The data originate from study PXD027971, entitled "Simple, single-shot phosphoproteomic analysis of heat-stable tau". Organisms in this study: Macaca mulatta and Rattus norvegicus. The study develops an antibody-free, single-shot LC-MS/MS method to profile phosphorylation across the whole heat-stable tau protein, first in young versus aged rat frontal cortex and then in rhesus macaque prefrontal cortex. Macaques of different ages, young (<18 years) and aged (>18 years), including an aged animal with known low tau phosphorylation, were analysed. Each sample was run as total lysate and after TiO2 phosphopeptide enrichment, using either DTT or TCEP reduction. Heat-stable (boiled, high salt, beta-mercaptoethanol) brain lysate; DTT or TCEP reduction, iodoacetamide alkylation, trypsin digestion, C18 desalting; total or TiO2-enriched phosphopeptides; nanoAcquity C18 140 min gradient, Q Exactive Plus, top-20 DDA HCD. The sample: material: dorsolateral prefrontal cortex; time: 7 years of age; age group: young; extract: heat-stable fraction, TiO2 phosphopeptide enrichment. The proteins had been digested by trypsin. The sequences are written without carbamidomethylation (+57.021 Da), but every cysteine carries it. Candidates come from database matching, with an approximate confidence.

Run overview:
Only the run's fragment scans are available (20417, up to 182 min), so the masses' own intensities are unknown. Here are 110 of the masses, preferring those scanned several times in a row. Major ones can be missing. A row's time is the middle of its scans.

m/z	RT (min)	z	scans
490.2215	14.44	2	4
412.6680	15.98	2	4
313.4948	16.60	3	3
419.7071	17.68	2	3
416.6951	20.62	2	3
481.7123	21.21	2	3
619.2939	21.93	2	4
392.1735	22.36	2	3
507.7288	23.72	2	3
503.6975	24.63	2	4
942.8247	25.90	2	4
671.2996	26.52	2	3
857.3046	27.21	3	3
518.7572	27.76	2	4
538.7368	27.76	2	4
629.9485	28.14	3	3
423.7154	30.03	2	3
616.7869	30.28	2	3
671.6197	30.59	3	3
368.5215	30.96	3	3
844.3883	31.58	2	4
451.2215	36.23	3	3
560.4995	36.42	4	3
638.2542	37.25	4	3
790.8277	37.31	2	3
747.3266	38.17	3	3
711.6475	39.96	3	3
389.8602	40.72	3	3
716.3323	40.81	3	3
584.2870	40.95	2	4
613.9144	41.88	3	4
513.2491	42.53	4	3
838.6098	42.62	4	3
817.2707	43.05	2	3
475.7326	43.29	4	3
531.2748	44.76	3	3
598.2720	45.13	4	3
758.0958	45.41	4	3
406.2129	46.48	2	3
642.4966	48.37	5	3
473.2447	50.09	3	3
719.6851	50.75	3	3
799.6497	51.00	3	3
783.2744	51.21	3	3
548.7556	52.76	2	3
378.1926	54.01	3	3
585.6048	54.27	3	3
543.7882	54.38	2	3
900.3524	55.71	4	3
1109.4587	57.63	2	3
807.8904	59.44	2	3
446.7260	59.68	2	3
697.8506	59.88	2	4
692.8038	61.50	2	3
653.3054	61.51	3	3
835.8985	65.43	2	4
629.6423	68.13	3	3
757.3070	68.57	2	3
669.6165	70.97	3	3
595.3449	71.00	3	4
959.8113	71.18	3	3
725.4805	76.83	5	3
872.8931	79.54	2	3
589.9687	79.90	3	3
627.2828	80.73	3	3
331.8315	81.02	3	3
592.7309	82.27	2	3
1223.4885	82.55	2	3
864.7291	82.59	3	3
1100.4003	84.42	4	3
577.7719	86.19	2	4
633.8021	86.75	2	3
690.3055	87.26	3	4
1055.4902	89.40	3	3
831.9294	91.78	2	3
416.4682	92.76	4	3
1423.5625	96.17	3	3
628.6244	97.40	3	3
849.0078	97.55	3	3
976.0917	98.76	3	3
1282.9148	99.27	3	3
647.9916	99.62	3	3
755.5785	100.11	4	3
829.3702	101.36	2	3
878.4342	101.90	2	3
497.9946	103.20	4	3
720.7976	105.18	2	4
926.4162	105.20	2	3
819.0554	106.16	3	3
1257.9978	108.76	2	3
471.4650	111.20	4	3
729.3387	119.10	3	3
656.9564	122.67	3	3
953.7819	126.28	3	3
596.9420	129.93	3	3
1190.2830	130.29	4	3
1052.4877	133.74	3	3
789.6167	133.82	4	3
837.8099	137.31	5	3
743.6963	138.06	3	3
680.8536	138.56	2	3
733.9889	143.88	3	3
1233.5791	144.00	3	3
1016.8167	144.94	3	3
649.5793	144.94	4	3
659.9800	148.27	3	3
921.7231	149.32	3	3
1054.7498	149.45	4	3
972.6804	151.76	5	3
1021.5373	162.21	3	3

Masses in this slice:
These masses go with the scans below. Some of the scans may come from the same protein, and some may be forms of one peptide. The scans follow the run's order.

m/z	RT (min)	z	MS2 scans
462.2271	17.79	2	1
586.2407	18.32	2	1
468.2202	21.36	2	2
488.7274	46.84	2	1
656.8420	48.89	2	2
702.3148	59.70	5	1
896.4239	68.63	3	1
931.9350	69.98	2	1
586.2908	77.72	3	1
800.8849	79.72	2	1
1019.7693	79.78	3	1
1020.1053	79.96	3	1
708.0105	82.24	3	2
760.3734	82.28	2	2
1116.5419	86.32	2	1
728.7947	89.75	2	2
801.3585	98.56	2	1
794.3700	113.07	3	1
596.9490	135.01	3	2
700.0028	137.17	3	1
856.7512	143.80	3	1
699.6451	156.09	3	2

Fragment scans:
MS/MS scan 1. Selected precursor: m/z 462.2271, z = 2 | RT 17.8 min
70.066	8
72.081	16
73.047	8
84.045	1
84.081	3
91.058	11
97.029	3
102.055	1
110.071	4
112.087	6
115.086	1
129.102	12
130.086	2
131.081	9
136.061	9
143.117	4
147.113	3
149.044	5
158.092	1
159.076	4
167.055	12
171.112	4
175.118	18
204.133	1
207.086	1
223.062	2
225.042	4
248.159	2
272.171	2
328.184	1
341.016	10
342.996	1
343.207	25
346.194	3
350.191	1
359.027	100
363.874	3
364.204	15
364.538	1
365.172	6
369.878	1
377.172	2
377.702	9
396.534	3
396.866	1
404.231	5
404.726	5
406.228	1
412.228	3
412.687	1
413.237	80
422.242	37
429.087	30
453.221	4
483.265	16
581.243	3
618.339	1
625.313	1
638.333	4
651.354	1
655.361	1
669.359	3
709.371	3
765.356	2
Likeliest peptide: RSVT(+79.97)GAPR, 60% / RS(+79.97)VTGAPR, 25%
Localization is not certain.
Protein: Protein phosphatase, Mg2+/Mn2+ dependent 1J (PPM1J, A0A1D5RAK5)
Ion assignments for the first candidate: 175.118 is y1 | 272.171 is y2 | 343.207 is b3 | 581.243 is b5 | 158.092 is y1-NH3 | 669.359 is y7-H3PO4 | 483.265 is b5-H3PO4 | 651.354 is b7-H3PO4 | 413.237 is prec-H3PO4^2 | 453.221 is prec-H2O^2 | 70.066 is immonium P | 72.081 is immonium V | 112.087 is immonium R-NH3

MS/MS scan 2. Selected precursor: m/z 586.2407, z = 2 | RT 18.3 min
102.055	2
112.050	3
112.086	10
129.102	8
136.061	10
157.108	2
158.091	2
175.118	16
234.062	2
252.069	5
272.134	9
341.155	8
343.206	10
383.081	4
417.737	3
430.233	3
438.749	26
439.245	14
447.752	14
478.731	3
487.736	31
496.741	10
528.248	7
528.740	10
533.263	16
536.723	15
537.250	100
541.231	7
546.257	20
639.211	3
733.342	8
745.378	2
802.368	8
Likeliest peptide: RDS(+79.97)AEPSSSR, 90%
Protein: Capping protein inhibiting regulator of actin dynamics (CRACD, A0A1D5R6L4)
Ion assignments: 175.118 is y1 | 533.263 is y5 | 733.342 is y7 | 272.134 is b2 | 639.211 is b5 | 157.108 is y1-H2O | 158.091 is y1-NH3 | 802.368 is y8-H3PO4 | 341.155 is b3-H3PO4 | 541.231 is b5-H3PO4 | 537.250 is prec-H3PO4^2 | 102.055 is immonium E | 112.086 is immonium R-NH3

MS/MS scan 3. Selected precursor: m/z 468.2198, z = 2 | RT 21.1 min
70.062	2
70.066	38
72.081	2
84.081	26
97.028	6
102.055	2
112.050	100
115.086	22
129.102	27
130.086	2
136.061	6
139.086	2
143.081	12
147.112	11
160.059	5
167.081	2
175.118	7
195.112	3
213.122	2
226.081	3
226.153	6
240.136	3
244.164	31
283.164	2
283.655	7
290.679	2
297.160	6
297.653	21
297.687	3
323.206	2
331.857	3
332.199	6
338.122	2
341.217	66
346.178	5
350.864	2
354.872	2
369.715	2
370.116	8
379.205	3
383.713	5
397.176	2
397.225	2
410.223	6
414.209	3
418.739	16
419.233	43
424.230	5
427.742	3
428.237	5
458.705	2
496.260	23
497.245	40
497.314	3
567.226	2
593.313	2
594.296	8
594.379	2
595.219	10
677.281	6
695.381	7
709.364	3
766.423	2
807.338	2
Likeliest peptide: unknown

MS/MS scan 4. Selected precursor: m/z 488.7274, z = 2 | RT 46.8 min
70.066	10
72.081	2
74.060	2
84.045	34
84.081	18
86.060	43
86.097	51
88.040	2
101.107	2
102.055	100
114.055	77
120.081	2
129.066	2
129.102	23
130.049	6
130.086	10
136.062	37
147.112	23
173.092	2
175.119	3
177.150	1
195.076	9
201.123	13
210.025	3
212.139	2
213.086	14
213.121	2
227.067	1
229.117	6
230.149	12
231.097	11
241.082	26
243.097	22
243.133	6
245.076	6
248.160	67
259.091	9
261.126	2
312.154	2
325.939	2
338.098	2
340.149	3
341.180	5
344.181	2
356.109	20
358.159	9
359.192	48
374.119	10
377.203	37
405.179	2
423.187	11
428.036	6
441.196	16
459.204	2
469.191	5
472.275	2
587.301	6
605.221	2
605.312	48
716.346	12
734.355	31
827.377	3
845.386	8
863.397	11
Likeliest peptide: (+42.01)-AEEDIETK, 99%
Protein: Cytochrome c oxidase subunit 6B1 (COX6B1, Q53CG4)
Ion assignments: 147.112 is y1 | 248.160 is y2 | 377.203 is y3 | 605.312 is y5 | 734.355 is y6 | 863.397 is y7 | 114.055 is b1 | 243.097 is b2 | 129.102 is y1-H2O | 130.086 is y1-NH3 | 230.149 is y2-H2O | 359.192 is y3-H2O | 472.275 is y4-H2O | 587.301 is y5-H2O | 716.346 is y6-H2O | 845.386 is y7-H2O | 86.060 is a1 | 201.123 is int DI-CO | 213.086 is int ET-H2O | 227.067 is int ED-H2O | 229.117 is int DI | 231.097 is int ET | 241.082 is int EE-H2O | 243.133 is int IE | 245.076 is int ED | 259.091 is int EE | 340.149 is int EDI-H2O | 344.181 is int IET | 356.109 is int EED-H2O | 358.159 is int EDI | 374.119 is int EED | 459.204 is int DIET | 74.060 is immonium T | 84.045 is immonium E-H2O | 84.081 is immonium K-NH3 | 86.097 is immonium L/I | 88.040 is immonium D | 101.107 is immonium K | 102.055 is immonium E

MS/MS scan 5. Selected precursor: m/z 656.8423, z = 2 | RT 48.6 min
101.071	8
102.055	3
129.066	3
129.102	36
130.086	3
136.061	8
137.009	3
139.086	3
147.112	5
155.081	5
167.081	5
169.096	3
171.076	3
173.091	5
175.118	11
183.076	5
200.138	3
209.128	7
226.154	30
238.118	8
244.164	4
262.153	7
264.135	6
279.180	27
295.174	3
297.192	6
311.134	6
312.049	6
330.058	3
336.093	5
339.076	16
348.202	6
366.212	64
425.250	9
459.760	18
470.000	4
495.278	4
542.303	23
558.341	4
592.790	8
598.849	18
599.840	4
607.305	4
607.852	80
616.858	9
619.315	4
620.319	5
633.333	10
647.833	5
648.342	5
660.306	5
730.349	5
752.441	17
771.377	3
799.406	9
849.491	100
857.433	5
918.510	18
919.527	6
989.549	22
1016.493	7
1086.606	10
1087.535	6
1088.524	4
Likeliest peptide: KPAS(+79.97)PPLPAAQR, 99%
Protein: Capping protein inhibiting regulator of actin dynamics (CRACD, A0A1D5R6L4)
Ion assignments: 175.118 is y1 | 542.303 is y5 | 752.441 is y7 | 849.491 is y8 | 425.250 is y8^2 | 1016.493 is y9 | 1087.535 is y10 | 592.790 is y11^2 | 226.154 is b2 | 297.192 is b3 | 771.377 is b7 | 918.510 is y9-H3PO4 | 459.760 is y9-H3PO4^2 | 989.549 is y10-H3PO4 | 495.278 is y10-H3PO4^2 | 1086.606 is y11-H3PO4 | 209.128 is b2-NH3 | 279.180 is b3-H2O | 366.212 is b4-H3PO4 | 607.852 is prec-H3PO4^2 | 647.833 is prec-H2O^2 | 169.096 is int PA | 336.093 is int PAS(+79.97) | 101.071 is immonium Q

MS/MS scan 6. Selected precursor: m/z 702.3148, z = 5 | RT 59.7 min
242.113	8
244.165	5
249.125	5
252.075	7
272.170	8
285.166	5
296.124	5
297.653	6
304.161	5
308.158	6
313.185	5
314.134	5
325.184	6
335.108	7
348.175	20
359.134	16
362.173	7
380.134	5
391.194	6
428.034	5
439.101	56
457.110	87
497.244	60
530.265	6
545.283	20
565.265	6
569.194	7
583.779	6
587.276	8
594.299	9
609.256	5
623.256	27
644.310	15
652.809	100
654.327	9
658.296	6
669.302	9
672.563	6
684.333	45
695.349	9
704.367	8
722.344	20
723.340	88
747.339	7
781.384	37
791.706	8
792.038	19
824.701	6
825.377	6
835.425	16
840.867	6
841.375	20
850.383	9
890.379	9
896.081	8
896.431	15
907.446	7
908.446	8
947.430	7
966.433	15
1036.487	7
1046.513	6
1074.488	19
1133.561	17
Likeliest peptide: AGRPDPEPSEPSKEGQESSDRQPPS(+79.97)PPGPEER via the M+1 peak, 75%
Protein: Capping protein inhibiting regulator of actin dynamics (CRACD, A0A1D5R6L4), if the peptide is right
Ion assignments: 304.161 is y2 | 530.265 is y4 | 587.276 is y5 | 684.333 is y6 | 781.384 is y7 | 391.194 is y7^2 | 658.296 is y17^3 | 285.166 is b3 | 497.244 is b5 | 249.125 is b5^2 | 594.299 is b6 | 297.653 is b6^2 | 723.340 is b7 | 362.173 is b7^2 | 1036.487 is b10 | 722.344 is y13-H3PO4^2 | 966.433 is y18-H3PO4^2 | 695.349 is a7 | 296.124 is int EPS-H2O | 313.185 is int PSK | 314.134 is int EPS

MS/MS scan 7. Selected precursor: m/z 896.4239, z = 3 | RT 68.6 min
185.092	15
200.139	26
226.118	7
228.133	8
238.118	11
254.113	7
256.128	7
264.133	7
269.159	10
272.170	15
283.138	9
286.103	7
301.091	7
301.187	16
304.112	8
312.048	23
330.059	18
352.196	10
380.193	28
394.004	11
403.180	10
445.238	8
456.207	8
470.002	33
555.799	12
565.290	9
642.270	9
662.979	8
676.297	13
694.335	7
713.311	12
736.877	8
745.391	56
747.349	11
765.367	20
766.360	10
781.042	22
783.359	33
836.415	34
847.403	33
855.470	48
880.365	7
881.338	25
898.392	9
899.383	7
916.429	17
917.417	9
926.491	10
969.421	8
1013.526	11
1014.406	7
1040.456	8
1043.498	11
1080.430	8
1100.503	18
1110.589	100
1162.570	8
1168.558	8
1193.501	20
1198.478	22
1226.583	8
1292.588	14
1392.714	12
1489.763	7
Likeliest peptide: SPS(+79.97)PPTQHTGQPPGQPSAPSQLSAPR, 65% / SPSPPTQHT(+79.97)GQPPGQPSAPSQLSAPR, 10% / S(+79.97)PSPPTQHTGQPPGQPSAPSQLSAPR, 5% / SPSPPT(+79.97)QHTGQPPGQPSAPSQLSAPR, 5%
Localization is not certain.
Protein: Rho GTPase-activating protein 17 (ARHGAP17, A0A1D5Q9C2)
Ion assignments for the first candidate: 272.170 is y2 | 855.470 is y8 | 926.491 is y9 | 1013.526 is y10 | 1110.589 is y11 | 555.799 is y11^2 | 1392.714 is y14 | 1489.763 is y15 | 745.391 is y15^2 | 185.092 is b2 | 1198.478 is b11 | 736.877 is y15-NH3^2 | 254.113 is b3-H3PO4 | 1100.503 is b11-H3PO4 | 916.429 is b19-H3PO4^2 | 238.118 is int PSA-H2O | 256.128 is int PSA | 283.138 is int GQP | 380.193 is int GQPP

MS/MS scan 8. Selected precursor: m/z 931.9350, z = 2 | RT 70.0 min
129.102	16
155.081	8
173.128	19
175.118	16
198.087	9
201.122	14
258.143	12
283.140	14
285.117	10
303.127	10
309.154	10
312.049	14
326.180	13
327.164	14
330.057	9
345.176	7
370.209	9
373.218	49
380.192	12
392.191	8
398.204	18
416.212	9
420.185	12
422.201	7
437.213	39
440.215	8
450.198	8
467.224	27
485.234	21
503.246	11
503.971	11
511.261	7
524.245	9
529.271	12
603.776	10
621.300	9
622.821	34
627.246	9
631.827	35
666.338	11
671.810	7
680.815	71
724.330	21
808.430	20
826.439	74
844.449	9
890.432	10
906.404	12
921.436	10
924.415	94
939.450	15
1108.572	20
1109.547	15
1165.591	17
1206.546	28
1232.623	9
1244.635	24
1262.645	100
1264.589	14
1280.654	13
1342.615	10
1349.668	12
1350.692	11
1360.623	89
Likeliest peptide: SLGSASPGPGQPSLSS(+79.97)PTR, 85% / SLGSASPGPGQPSLS(+79.97)SPTR, 10%
Localization is not certain.
Protein: Palmitoyltransferase (ZDHHC5, G7ND99)
Ion assignments for the first candidate: 175.118 is y1 | 373.218 is y3 | 627.246 is y5 | 924.415 is y8 | 1206.546 is y11 | 603.776 is y11^2 | 1360.623 is y13 | 680.815 is y13^2 | 724.330 is y14^2 | 201.122 is b2 | 258.143 is b3 | 345.176 is b4 | 416.212 is b5 | 503.246 is b6 | 939.450 is b11 | 529.271 is y5-H3PO4 | 826.439 is y8-H3PO4 | 906.404 is y8-H2O | 1108.572 is y11-H3PO4 | 1165.591 is y12-H3PO4 | 1262.645 is y13-H3PO4 | 1342.615 is y13-H2O | 631.827 is y13-H3PO4^2 | 671.810 is y13-H2O^2 | 1349.668 is y14-H3PO4 | 327.164 is b4-H2O | 398.204 is b5-H2O | 485.234 is b6-H2O | 921.436 is b11-H2O | 173.128 is a2 | 155.081 is int PG | 283.140 is int PGQ | 303.127 is int GSAS | 309.154 is int PGPG | 380.192 is int PGQP | 437.213 is int PGPGQ | 467.224 is int PGQPS

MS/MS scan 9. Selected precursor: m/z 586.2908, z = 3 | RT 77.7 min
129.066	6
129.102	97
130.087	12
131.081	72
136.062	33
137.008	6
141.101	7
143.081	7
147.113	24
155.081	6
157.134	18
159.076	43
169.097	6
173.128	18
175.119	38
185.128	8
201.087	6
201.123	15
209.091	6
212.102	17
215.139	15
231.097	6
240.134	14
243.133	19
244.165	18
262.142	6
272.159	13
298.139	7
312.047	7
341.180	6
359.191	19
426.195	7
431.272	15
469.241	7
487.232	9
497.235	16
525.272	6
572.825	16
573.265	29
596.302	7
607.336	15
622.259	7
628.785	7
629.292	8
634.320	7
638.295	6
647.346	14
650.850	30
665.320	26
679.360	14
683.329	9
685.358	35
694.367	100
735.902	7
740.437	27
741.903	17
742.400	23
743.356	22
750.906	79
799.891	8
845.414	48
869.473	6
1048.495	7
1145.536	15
Likeliest peptide: SALSSS(+79.97)LRDLSEAGKR, 95%
Protein: IQ motif and Sec7 domain ArfGEF 1 (IQSEC1, A0A5F7ZE49)
Ion assignments: 175.119 is y1 | 431.272 is y4 | 647.346 is y6 | 572.825 is y10^2 | 743.356 is y13^2 | 799.891 is y14^2 | 159.076 is b2 | 272.159 is b3 | 359.191 is b4 | 607.336 is y11-H3PO4^2 | 650.850 is y12-H3PO4^2 | 694.367 is y13-H3PO4^2 | 750.906 is y14-H3PO4^2 | 341.180 is b4-H2O | 131.081 is a2 | 244.165 is a3 | 129.066 is int AG | 157.134 is int AL-CO | 173.128 is int LS-CO | 185.128 is int AL | 201.087 is int EA | 201.123 is int LS

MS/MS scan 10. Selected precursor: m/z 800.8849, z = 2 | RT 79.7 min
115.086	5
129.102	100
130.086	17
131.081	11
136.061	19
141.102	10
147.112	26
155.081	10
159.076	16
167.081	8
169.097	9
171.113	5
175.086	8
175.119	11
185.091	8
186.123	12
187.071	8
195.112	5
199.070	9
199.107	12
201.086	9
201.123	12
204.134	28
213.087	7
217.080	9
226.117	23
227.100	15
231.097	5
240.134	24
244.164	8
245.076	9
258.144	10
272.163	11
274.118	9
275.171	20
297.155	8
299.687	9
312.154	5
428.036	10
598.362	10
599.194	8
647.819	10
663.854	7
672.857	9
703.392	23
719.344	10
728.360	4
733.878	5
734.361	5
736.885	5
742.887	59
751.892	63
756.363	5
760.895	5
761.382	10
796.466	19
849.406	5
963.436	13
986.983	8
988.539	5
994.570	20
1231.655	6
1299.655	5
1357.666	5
Likeliest peptide: SALSSS(+79.97)LRDLSEAGK, 40% / SALSS(+79.97)SLRDLSEAGK, 30% / SALS(+79.97)SSLRDLSEAGK, 25%
Localization is not certain.
Protein: IQ motif and Sec7 domain ArfGEF 1 (IQSEC1, A0A5F7ZE49)
Ion assignments for the first candidate: 147.112 is y1 | 204.134 is y2 | 275.171 is y3 | 988.539 is y9 | 159.076 is b2 | 272.163 is b3 | 129.102 is y1-H2O | 130.086 is y1-NH3 | 186.123 is y2-H2O | 258.144 is y3-NH3 | 672.857 is y13-H3PO4^2 | 1299.655 is b13-H3PO4 | 131.081 is a2 | 244.164 is a3 | 751.892 is prec-H3PO4^2

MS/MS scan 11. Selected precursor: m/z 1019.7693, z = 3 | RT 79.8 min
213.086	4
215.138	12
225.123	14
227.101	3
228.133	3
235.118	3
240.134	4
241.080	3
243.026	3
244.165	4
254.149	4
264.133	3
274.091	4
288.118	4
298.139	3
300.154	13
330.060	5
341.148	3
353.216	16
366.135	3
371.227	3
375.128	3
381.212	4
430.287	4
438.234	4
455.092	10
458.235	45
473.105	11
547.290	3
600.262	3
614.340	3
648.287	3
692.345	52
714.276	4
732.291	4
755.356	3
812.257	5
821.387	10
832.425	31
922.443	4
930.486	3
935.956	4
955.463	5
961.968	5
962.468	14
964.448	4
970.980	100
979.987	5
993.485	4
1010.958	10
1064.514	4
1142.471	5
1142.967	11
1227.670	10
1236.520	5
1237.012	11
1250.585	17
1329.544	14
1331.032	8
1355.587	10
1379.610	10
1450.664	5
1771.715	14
Likeliest peptide: ELGVGETSGPETQGEDDSSCSLEPHPADR via the M+1 peak, 90%
Protein: 182 kDa tankyrase-1-binding protein (EGK_06231, G7NDB3)
Ion assignments: 458.235 is y4 | 692.345 is y6 | 821.387 is y7 | 1355.587 is y12 | 1771.715 is y16 | 1142.471 is y21^2 | 1236.520 is y23^2 | 1329.544 is y25^2 | 300.154 is b3 | 225.123 is b2-H2O | 381.212 is b4-H2O | 438.234 is b5-H2O | 755.356 is b8-H2O | 215.138 is a2 | 288.118 is int GET | 1142.967 is y21^2 iso1 | 1237.012 is y23^2 iso1

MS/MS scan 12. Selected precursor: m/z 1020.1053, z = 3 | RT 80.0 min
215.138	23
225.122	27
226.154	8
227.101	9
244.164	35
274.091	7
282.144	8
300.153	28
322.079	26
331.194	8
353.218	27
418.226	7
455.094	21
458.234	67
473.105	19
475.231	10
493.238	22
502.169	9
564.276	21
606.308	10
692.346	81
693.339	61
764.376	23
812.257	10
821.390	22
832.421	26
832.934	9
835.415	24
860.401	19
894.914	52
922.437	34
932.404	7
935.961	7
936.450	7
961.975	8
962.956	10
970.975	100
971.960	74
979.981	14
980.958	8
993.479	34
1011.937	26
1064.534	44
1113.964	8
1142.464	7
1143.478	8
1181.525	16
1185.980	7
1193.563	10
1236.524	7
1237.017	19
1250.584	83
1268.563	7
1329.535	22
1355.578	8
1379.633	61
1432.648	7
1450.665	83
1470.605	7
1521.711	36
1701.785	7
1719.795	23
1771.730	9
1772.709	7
Likeliest peptide: ELGVGETSGPETQGEDDSSCSLEPHPADR via the M+2 peak, 99%
Protein: 182 kDa tankyrase-1-binding protein (EGK_06231, G7NDB3)
Ion assignments: 458.234 is y4 | 692.346 is y6 | 821.390 is y7 | 1181.525 is y10 | 1268.563 is y11 | 1355.578 is y12 | 1470.605 is y13 | 1771.730 is y16 | 1113.964 is y20^2 | 1142.464 is y21^2 | 1185.980 is y22^2 | 1236.524 is y23^2 | 1329.535 is y25^2 | 300.153 is b3 | 225.122 is b2-H2O | 282.144 is b3-H2O | 215.138 is a2 | 1237.017 is y23^2 iso1

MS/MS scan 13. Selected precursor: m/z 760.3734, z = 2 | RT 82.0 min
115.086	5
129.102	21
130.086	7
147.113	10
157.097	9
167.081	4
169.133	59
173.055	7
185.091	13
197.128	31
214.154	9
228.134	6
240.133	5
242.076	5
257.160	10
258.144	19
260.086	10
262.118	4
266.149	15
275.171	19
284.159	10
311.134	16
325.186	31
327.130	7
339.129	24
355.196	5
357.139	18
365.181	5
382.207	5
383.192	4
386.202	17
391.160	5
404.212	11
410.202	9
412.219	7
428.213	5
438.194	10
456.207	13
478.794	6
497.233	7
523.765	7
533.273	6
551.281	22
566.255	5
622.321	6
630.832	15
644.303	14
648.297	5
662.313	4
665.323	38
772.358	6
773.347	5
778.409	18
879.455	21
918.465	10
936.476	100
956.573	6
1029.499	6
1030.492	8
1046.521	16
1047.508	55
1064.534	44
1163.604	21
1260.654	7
Likeliest peptide: GDSPVQGTINFEQK, 99%
Protein: Superoxide dismutase [Cu-Zn] (SOD1, Q8HXQ0)
Ion assignments: 147.113 is y1 | 275.171 is y2 | 404.212 is y3 | 551.281 is y4 | 665.323 is y5 | 778.409 is y6 | 879.455 is y7 | 936.476 is y8 | 1064.534 is y9 | 1163.604 is y10 | 1260.654 is y11 | 630.832 is y11^2 | 173.055 is b2 | 260.086 is b3 | 357.139 is b4 | 456.207 is b5 | 129.102 is y1-H2O | 130.086 is y1-NH3 | 257.160 is y2-H2O | 258.144 is y2-NH3 | 386.202 is y3-H2O | 533.273 is y4-H2O | 648.297 is y5-NH3 | 918.465 is y8-H2O | 1046.521 is y9-H2O | 1047.508 is y9-NH3 | 523.765 is y9-H2O^2 | 622.321 is y11-NH3^2 | 242.076 is b3-H2O | 339.129 is b4-H2O | 438.194 is b5-H2O | 566.255 is b6-H2O | 428.213 is a5 | 157.097 is int SP-CO | 167.081 is int SP-H2O | 169.133 is int PV-CO | 185.091 is int SP | 197.128 is int PV | 228.134 is int VQ | 262.118 is int NF | 266.149 is int SPV-H2O | 284.159 is int SPV | 325.186 is int PVQ | 382.207 is int PVQG | 391.160 is int NFE | 412.219 is int SPVQ

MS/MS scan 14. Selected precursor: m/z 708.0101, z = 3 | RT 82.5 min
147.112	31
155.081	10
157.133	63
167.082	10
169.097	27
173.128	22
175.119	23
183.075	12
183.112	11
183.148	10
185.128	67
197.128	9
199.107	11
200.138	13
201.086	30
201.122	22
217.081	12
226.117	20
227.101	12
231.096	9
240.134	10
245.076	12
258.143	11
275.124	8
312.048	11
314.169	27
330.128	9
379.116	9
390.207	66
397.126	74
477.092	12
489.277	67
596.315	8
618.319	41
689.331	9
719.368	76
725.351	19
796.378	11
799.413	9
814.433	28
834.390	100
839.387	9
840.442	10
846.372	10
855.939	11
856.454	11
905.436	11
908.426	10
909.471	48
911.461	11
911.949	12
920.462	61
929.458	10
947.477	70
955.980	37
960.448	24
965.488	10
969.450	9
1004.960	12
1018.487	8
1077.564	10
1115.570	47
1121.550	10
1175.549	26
Likeliest peptide: IAELERQS(+79.97)PALDTEVASGR, 99%
Protein: Formin-2 (FMN2, A0A5F7ZP55)
Ion assignments: 175.119 is y1 | 390.207 is y4 | 489.277 is y5 | 618.319 is y6 | 719.368 is y7 | 834.390 is y8 | 947.477 is y9 | 1115.570 is y11 | 969.450 is y17^2 | 1004.960 is y18^2 | 185.128 is b2 | 314.169 is b3 | 840.442 is b7 | 1175.549 is b10 | 929.458 is y9-H2O | 799.413 is y15-H3PO4^2 | 839.387 is y15-H2O^2 | 855.939 is y16-H3PO4^2 | 920.462 is y17-H3PO4^2 | 960.448 is y17-H2O^2 | 955.980 is y18-H3PO4^2 | 909.471 is b8-H3PO4 | 1077.564 is b10-H3PO4 | 157.133 is a2 | 169.097 is int PA | 183.075 is int AE-H2O | 201.086 is int AE | 217.081 is int DT | 231.096 is int TE | 240.134 is int VAS-H2O | 258.143 is int VAS

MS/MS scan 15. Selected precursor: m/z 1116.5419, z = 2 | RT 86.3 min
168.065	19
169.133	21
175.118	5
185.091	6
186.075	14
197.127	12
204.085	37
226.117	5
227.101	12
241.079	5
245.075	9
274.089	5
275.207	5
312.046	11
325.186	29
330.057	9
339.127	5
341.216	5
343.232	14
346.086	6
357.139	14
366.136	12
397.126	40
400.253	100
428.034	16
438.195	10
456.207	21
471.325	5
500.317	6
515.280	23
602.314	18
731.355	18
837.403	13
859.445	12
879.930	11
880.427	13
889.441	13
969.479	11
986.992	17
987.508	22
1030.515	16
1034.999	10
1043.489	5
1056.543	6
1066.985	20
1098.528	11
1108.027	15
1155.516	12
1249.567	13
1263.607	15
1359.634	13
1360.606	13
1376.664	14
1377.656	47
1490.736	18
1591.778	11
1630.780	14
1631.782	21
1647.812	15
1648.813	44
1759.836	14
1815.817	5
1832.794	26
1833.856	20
Compared with scan 13, this peptide measures about 712.34 Da heavier. Shared peaks include scan 13's b4 and b5. Shifted by that mass: scan 13's y1 to 859.445 (y8 here), y2 to 987.508 (y9 here), y4 to 1263.607 (y11 here), y5 to 1377.656 (y12 here), y6 to 1490.736 (y13 here).
Likeliest peptide: GDSPVQGTINFEQKESN(+0.98)GPVK, 99%
Protein: Superoxide dismutase [Cu-Zn] (SOD1, Q8HXQ0)
Ion assignments: 343.232 is y3 | 400.253 is y4 | 515.280 is y5 | 602.314 is y6 | 731.355 is y7 | 859.445 is y8 | 987.508 is y9 | 1263.607 is y11 | 1377.656 is y12 | 1490.736 is y13 | 1591.778 is y14 | 1648.813 is y15 | 986.992 is y18^2 | 1030.515 is y19^2 | 357.139 is b4 | 456.207 is b5 | 1630.780 is b15 | 1832.794 is b17 | 1043.489 is b20^2 | 1359.634 is y12-H2O | 1631.782 is y15-NH3 | 1759.836 is y16-NH3 | 879.930 is y16-H2O^2 | 880.427 is y16-NH3^2 | 339.127 is b4-H2O | 438.195 is b5-H2O | 837.403 is b9-H2O | 1098.528 is b11-H2O | 1815.817 is b17-NH3 | 1108.027 is prec-NH3^2 | 169.133 is int PV-CO | 185.091 is int SP | 197.127 is int PV | 325.186 is int PVQ

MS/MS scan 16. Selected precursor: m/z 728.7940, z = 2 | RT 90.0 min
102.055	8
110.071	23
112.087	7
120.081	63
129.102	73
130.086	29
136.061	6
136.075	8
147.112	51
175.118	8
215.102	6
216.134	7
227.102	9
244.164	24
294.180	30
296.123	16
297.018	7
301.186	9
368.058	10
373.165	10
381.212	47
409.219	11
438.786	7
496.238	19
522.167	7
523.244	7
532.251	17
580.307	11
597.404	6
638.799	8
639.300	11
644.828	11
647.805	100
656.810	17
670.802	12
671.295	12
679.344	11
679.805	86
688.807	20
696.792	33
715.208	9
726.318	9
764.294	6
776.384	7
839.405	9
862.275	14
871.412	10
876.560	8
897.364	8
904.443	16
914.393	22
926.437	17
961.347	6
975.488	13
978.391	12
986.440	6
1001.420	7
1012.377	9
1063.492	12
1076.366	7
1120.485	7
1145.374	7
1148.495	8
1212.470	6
Likeliest peptide: RM(+15.99)S(+79.97)DEFVDSFK, 99%
Protein: Bcl2 antagonist of cell death (EGK_06063, G7NCI9)
Ion assignments: 147.112 is y1 | 294.180 is y2 | 381.212 is y3 | 496.238 is y4 | 871.412 is y7 | 986.440 is y8 | 715.208 is b5 | 862.275 is b6 | 961.347 is b7 | 1076.366 is b8 | 129.102 is y1-H2O | 130.086 is y1-NH3 | 373.165 is b3-H3PO4 | 522.167 is b4-CH4SO | 764.294 is b6-H3PO4 | 978.391 is b8-H3PO4 | 1012.377 is b8-CH4SO | 679.805 is prec-H3PO4^2 | 696.792 is prec-CH4SO^2 | 102.055 is immonium E | 112.087 is immonium R-NH3 | 120.081 is immonium F

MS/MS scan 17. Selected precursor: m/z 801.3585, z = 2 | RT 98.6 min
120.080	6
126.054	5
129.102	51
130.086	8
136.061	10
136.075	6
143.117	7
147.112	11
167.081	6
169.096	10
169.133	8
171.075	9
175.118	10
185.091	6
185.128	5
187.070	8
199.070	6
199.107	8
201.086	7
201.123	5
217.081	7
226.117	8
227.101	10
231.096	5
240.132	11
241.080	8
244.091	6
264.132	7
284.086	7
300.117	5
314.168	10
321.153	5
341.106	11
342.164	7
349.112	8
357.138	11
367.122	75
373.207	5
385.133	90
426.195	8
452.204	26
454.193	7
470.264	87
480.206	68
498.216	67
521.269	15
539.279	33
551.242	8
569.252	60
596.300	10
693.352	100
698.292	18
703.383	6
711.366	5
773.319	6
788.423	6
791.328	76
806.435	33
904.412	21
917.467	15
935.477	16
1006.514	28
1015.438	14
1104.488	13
Likeliest peptide: (-17.03)-QGDTLAELPGS(+79.97)PPEK, 99%
Protein: Reticulon (EGK_06080, G7NCQ8)
Ion assignments: 147.112 is y1 | 373.207 is y3 | 791.328 is y7 | 904.412 is y8 | 1104.488 is y10 | 284.086 is b3 | 385.133 is b4 | 498.216 is b5 | 569.252 is b6 | 698.292 is b7 | 129.102 is y1-H2O | 130.086 is y1-NH3 | 539.279 is y5-H3PO4 | 596.300 is y6-H3PO4 | 693.352 is y7-H3PO4 | 773.319 is y7-H2O | 806.435 is y8-H3PO4 | 935.477 is y9-H3PO4 | 1015.438 is y9-H2O | 1006.514 is y10-H3PO4 | 367.122 is b4-H2O | 480.206 is b5-H2O | 551.242 is b6-H2O | 357.138 is a4 | 185.128 is int LA | 199.070 is int DT-H2O | 199.107 is int PE-CO | 201.086 is int AE | 217.081 is int DT | 227.101 is int PE | 314.168 is int LAE

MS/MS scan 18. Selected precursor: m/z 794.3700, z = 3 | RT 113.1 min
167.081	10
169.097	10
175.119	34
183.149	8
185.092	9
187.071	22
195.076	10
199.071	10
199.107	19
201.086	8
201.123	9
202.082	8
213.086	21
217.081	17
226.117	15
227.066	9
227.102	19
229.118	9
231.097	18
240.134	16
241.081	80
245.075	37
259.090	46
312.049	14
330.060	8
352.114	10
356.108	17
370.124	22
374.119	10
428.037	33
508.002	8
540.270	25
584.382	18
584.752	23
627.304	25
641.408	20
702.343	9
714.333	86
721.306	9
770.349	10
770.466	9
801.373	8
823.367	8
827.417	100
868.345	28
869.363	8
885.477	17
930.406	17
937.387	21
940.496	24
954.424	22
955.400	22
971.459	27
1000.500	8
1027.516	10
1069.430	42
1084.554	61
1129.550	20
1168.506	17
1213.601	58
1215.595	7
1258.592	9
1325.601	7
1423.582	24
Likeliest peptide: RSSAGS(+79.97)LESNVEGSIISSPHMR, 35% / RSS(+79.97)AGSLESNVEGSIISSPHMR, 30% / RS(+79.97)SAGSLESNVEGSIISSPHMR, 30%
Localization is not certain.
Protein: IQ motif and Sec7 domain ArfGEF 1 (IQSEC1, A0A5F7ZE49)
Ion assignments for the first candidate: 175.119 is y1 | 540.270 is y4 | 627.304 is y5 | 714.333 is y6 | 827.417 is y7 | 940.496 is y8 | 1084.554 is y10 | 1213.601 is y11 | 868.345 is b8 | 955.400 is b9 | 1069.430 is b10 | 1168.506 is b11 | 584.752 is b11^2 | 721.306 is b14^2 | 937.387 is b9-H2O | 971.459 is b10-H3PO4 | 1423.582 is b14-H2O | 167.081 is int SP-H2O | 185.092 is int SP | 187.071 is int EG | 199.071 is int ES-H2O | 201.123 is int SI | 202.082 is int SN | 217.081 is int ES | 229.118 is int VE

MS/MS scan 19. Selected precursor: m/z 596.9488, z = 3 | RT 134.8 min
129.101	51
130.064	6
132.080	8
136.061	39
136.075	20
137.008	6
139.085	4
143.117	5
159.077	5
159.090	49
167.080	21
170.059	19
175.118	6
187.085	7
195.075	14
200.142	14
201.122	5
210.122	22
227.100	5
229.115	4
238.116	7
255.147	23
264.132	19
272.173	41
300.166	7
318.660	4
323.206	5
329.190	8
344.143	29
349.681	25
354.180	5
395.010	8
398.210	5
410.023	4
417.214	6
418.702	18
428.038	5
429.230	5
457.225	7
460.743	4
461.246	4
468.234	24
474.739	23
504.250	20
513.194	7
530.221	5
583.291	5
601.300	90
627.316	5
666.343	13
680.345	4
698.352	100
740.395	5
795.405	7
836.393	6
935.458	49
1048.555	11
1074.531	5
Likeliest peptide: WLDDLLAS(+79.97)PPPSGGGAR, 99%
Protein: 182 kDa tankyrase-1-binding protein (EGK_06231, G7NDB3)
Ion assignments: 175.118 is y1 | 417.214 is y5 | 504.250 is y6 | 601.300 is y7 | 698.352 is y8 | 349.681 is y8^2 | 795.405 is y9 | 398.210 is y9^2 | 300.166 is b2 | 530.221 is b4 | 583.291 is y7-H2O | 680.345 is y8-H2O | 935.458 is y11-H3PO4 | 468.234 is y11-H3PO4^2 | 1048.555 is y12-H3PO4 | 272.173 is a2 | 201.122 is int LD-CO | 229.115 is int LD | 344.143 is int LDD | 457.225 is int LDDL | 159.090 is immonium W

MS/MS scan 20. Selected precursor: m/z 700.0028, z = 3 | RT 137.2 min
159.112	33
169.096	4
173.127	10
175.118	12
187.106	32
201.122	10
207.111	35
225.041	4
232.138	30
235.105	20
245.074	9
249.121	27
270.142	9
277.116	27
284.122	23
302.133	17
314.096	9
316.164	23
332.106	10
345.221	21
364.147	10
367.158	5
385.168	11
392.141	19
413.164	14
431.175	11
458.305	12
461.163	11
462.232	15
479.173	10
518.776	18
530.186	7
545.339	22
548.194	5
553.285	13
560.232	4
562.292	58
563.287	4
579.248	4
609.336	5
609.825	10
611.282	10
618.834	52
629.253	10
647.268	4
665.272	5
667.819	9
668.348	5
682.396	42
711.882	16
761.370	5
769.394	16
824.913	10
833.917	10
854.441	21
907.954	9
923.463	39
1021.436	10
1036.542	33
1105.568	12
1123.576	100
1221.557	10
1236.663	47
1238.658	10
Likeliest peptide: VSFEDSVISLS(+79.97)GDHSIIGR, 99%
Protein: Superoxide dismutase [Cu-Zn] (SOD1, Q8HXQ0)
Ion assignments: 175.118 is y1 | 232.138 is y2 | 345.221 is y3 | 458.305 is y4 | 545.339 is y5 | 682.396 is y6 | 854.441 is y8 | 1021.436 is y9 | 1221.557 is y11 | 611.282 is y11^2 | 667.819 is y12^2 | 187.106 is b2 | 665.272 is b6 | 923.463 is y9-H3PO4 | 462.232 is y9-H3PO4^2 | 1036.542 is y10-H3PO4 | 518.776 is y10-H3PO4^2 | 1123.576 is y11-H3PO4 | 562.292 is y11-H3PO4^2 | 1236.663 is y12-H3PO4 | 618.834 is y12-H3PO4^2 | 711.882 is y14-H3PO4^2 | 769.394 is y15-H3PO4^2 | 833.917 is y16-H3PO4^2 | 169.096 is b2-H2O | 316.164 is b3-H2O | 560.232 is b5-H2O | 647.268 is b6-H2O | 159.112 is a2 | 173.127 is int IS-CO | 201.122 is int IS | 207.111 is int SF-CO | 235.105 is int SF | 245.074 is int ED | 249.121 is int FE-CO | 277.116 is int FE | 284.122 is int DSV-H2O | 302.133 is int DSV | 314.096 is int EDS-H2O | 332.106 is int EDS | 364.147 is int SFE | 392.141 is int FED | 431.175 is int EDSV | 479.173 is int SFED

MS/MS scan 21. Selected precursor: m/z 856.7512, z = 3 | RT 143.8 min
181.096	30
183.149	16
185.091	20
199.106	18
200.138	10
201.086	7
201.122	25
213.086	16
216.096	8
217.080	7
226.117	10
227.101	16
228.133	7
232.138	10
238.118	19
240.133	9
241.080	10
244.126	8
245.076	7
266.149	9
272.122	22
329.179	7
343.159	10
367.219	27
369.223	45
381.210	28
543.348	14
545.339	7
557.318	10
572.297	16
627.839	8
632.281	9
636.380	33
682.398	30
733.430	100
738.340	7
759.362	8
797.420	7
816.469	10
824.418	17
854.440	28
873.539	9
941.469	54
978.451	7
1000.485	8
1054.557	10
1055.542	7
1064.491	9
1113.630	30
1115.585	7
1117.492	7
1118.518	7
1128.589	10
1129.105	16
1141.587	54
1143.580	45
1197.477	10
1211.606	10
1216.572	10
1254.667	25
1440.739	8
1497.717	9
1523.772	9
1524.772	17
Compared with scan 20, the neutral mass is about 470.25 Da heavier. Shared peaks include that scan's y2, y5, y6 and y8.
Likeliest peptide: DGVAKVS(+79.97)FEDSVISLSGDHSIIGR, 70% / DGVAKVSFEDS(+79.97)VISLSGDHSIIGR, 20%
Localization is not certain.
Protein: Superoxide dismutase [Cu-Zn] (SOD1, Q8HXQ0)
Ion assignments for the first candidate: 232.138 is y2 | 545.339 is y5 | 682.398 is y6 | 797.420 is y7 | 854.440 is y8 | 941.469 is y9 | 1054.557 is y10 | 1141.587 is y11 | 1254.667 is y12 | 627.839 is y12^2 | 272.122 is b3 | 343.159 is b4 | 1197.477 is b11-H2O | 1216.572 is b12-H3PO4 | 244.126 is a3 | 228.133 is int GVA

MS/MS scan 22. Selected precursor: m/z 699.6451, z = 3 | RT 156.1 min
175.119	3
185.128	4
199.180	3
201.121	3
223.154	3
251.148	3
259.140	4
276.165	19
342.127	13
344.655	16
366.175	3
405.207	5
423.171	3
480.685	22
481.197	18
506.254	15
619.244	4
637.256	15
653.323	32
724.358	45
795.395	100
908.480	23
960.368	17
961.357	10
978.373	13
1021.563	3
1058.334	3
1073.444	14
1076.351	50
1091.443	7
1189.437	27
Likeliest peptide: HIDDSS(+79.97)PEDLIAAFTETR, 75% / HIDDS(+79.97)SPEDLIAAFTETR, 25%
Localization is not certain.
Protein: Reticulon (EGK_06080, G7NCQ8)
Ion assignments for the first candidate: 175.119 is y1 | 276.165 is y2 | 405.207 is y3 | 506.254 is y4 | 653.323 is y5 | 724.358 is y6 | 795.395 is y7 | 908.480 is y8 | 1021.563 is y9 | 251.148 is b2 | 366.175 is b3 | 481.197 is b4 | 1076.351 is b9 | 1189.437 is b10 | 259.140 is y2-NH3 | 637.256 is b6-H3PO4 | 978.373 is b9-H3PO4 | 1058.334 is b9-H2O | 223.154 is a2 | 185.128 is int IA | 342.127 is int PED

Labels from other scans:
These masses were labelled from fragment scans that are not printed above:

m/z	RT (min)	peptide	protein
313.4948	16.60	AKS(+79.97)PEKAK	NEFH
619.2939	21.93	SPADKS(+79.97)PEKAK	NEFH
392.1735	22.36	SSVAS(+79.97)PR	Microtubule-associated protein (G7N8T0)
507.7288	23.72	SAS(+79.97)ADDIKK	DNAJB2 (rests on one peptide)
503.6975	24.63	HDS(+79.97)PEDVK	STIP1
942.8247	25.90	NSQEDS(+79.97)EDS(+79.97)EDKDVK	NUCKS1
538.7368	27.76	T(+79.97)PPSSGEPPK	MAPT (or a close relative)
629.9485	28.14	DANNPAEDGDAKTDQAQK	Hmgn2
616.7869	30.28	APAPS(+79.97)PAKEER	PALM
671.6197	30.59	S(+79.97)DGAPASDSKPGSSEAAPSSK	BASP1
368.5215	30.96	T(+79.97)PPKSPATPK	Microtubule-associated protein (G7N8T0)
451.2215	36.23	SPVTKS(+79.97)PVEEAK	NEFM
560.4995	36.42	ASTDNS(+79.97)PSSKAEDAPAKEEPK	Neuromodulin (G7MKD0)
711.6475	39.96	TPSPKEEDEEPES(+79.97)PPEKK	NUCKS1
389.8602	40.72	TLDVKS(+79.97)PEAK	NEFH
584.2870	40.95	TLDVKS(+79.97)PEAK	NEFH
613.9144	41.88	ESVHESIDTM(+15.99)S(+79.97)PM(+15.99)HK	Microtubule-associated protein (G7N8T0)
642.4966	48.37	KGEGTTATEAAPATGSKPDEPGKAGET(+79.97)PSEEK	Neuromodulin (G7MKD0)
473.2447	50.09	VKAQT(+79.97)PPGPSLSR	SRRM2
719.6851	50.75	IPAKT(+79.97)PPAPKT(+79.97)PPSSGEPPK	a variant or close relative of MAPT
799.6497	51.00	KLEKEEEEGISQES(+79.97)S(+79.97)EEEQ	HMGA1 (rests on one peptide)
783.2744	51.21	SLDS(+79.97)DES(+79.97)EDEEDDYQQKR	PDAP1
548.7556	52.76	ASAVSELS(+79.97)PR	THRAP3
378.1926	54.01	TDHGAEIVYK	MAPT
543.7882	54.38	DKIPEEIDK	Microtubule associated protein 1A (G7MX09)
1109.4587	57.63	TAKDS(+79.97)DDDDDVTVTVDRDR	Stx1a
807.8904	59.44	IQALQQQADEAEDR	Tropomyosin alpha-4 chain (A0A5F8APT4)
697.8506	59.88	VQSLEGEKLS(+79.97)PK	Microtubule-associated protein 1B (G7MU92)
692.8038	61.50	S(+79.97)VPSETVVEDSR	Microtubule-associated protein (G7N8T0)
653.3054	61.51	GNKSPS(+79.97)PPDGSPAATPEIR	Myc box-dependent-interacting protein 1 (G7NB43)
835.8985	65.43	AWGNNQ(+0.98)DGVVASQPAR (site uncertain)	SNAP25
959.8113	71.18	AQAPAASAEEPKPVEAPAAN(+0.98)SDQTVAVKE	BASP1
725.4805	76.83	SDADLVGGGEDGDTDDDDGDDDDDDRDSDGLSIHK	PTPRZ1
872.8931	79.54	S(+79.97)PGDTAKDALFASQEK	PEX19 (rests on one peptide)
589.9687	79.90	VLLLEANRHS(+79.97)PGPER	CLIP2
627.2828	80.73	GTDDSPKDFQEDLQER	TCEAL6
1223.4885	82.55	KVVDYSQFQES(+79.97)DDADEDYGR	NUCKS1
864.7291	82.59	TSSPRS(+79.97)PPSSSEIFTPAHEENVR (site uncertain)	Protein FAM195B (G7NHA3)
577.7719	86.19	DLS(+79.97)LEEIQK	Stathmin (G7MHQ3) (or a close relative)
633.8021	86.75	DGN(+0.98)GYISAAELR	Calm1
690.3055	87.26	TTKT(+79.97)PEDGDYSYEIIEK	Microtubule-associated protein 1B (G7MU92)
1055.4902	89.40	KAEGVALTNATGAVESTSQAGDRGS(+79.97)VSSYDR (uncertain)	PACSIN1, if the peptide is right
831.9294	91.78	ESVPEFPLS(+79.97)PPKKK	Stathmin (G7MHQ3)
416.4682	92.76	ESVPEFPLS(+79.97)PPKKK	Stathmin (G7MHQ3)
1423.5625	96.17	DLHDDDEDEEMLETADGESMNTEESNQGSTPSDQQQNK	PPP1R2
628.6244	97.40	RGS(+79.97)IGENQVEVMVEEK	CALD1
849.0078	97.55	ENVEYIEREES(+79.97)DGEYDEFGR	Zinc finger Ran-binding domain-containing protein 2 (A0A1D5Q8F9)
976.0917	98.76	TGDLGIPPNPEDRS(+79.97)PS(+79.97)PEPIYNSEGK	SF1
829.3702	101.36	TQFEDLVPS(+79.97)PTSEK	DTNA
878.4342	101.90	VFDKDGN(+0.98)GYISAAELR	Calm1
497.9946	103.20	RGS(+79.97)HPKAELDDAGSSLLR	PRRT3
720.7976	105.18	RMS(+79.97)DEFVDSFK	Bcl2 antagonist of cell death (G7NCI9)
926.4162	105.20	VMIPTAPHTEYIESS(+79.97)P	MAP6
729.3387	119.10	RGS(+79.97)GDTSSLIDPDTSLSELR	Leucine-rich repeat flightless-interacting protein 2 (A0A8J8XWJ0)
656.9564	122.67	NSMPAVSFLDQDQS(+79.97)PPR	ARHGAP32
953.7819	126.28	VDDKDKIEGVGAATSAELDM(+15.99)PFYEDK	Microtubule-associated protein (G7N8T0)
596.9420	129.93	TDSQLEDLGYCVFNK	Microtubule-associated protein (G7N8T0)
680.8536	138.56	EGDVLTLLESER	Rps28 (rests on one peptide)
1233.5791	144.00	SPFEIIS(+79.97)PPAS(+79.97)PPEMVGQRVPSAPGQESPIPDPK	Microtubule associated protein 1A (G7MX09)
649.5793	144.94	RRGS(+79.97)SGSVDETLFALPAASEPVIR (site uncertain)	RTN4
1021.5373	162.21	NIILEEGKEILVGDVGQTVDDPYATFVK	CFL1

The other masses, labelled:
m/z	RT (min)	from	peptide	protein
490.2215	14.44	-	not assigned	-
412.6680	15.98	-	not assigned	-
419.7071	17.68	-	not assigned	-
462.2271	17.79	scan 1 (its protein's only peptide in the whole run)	RSVT(+79.97)GAPR (site uncertain)	PPM1J (rests on one peptide)
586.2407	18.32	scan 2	RDS(+79.97)AEPSSSR	CRACD
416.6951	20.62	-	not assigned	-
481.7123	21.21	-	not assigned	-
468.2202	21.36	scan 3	not assigned	-
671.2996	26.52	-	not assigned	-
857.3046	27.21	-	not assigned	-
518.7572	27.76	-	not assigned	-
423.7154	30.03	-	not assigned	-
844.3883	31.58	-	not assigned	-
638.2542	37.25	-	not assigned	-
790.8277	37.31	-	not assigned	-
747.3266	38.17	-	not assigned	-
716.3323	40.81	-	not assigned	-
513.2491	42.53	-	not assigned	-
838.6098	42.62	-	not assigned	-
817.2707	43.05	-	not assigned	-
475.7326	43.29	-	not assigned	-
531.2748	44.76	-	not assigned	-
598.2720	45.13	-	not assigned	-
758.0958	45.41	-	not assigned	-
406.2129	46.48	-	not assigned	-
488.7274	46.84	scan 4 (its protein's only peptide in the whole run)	(+42.01)-AEEDIETK	COX6B1 (rests on one peptide)
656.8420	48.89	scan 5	KPAS(+79.97)PPLPAAQR	CRACD
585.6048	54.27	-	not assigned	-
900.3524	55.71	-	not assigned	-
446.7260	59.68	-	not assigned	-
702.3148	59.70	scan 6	AGRPDPEPSEPSKEGQESSDRQPPS(+79.97)PPGPEER via the M+1 peak (uncertain)	CRACD, if the peptide is right
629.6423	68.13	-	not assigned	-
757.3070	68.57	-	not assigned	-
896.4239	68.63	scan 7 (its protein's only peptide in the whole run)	SPS(+79.97)PPTQHTGQPPGQPSAPSQLSAPR (site uncertain)	ARHGAP17 (rests on one peptide)
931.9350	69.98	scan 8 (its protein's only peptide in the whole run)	SLGSASPGPGQPSLSS(+79.97)PTR (site uncertain)	ZDHHC5 (rests on one peptide)
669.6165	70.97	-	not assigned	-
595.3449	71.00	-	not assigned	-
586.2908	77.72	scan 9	SALSSS(+79.97)LRDLSEAGKR	IQSEC1
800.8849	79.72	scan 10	SALSSS(+79.97)LRDLSEAGK (site uncertain)	IQSEC1
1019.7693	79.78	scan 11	ELGVGETSGPETQGEDDSSCSLEPHPADR via the M+1 peak	182 kDa tankyrase-1-binding protein (G7NDB3)
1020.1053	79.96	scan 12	ELGVGETSGPETQGEDDSSCSLEPHPADR via the M+2 peak	182 kDa tankyrase-1-binding protein (G7NDB3)
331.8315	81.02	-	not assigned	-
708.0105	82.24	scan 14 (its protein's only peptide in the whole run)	IAELERQS(+79.97)PALDTEVASGR	FMN2 (rests on one peptide)
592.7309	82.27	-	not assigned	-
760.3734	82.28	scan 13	GDSPVQGTINFEQK	SOD1
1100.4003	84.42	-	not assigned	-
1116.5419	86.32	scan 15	GDSPVQGTINFEQKESN(+0.98)GPVK	SOD1
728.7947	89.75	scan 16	RM(+15.99)S(+79.97)DEFVDSFK	Bcl2 antagonist of cell death (G7NCI9)
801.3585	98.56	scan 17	(-17.03)-QGDTLAELPGS(+79.97)PPEK	Reticulon (G7NCQ8)
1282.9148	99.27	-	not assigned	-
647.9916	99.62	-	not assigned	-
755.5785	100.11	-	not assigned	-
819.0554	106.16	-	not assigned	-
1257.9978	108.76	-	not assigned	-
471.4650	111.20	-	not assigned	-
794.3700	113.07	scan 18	RSSAGS(+79.97)LESNVEGSIISSPHMR (site uncertain)	IQSEC1
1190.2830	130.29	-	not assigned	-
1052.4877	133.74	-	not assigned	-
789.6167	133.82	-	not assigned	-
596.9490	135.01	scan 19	WLDDLLAS(+79.97)PPPSGGGAR	182 kDa tankyrase-1-binding protein (G7NDB3)
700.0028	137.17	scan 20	VSFEDSVISLS(+79.97)GDHSIIGR	SOD1
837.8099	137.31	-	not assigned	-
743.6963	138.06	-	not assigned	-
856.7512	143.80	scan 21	DGVAKVS(+79.97)FEDSVISLSGDHSIIGR (site uncertain)	SOD1
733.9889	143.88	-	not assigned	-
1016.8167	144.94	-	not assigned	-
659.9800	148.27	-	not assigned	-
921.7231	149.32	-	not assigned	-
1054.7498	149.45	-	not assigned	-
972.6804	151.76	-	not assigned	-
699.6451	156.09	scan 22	HIDDSS(+79.97)PEDLIAAFTETR (site uncertain)	Reticulon (G7NCQ8)

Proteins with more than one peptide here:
- Scans 2 and 5: 2 peptides of Capping protein inhibiting regulator of actin dynamics (CRACD, A0A1D5R6L4). These scans cover residues 925-934 and 1046-1057 of its 1240 residues. Scan 6 may belong here too.
- Scans 9, 10 and 18: 3 peptides of IQ motif and Sec7 domain ArfGEF 1 (IQSEC1, A0A5F7ZE49). These scans cover residues 1016-1031 and 1034-1055 of its 1225 residues.
- Scans 11, 12 and 19: 2 peptides of 182 kDa tankyrase-1-binding protein (EGK_06231, G7NDB3). These scans cover residues 686-702 and 1400-1428 of its 1731 residues.
- Scans 13, 15, 20 and 21: 4 peptides of Superoxide dismutase [Cu-Zn] (SOD1, Q8HXQ0). These scans cover residues 11-31 and 93-116 of its 154 residues.
- Scans 17 and 22: 2 peptides of Reticulon (EGK_06080, G7NCQ8). These scans cover residues 443-457 and 643-660 of its 1030 residues.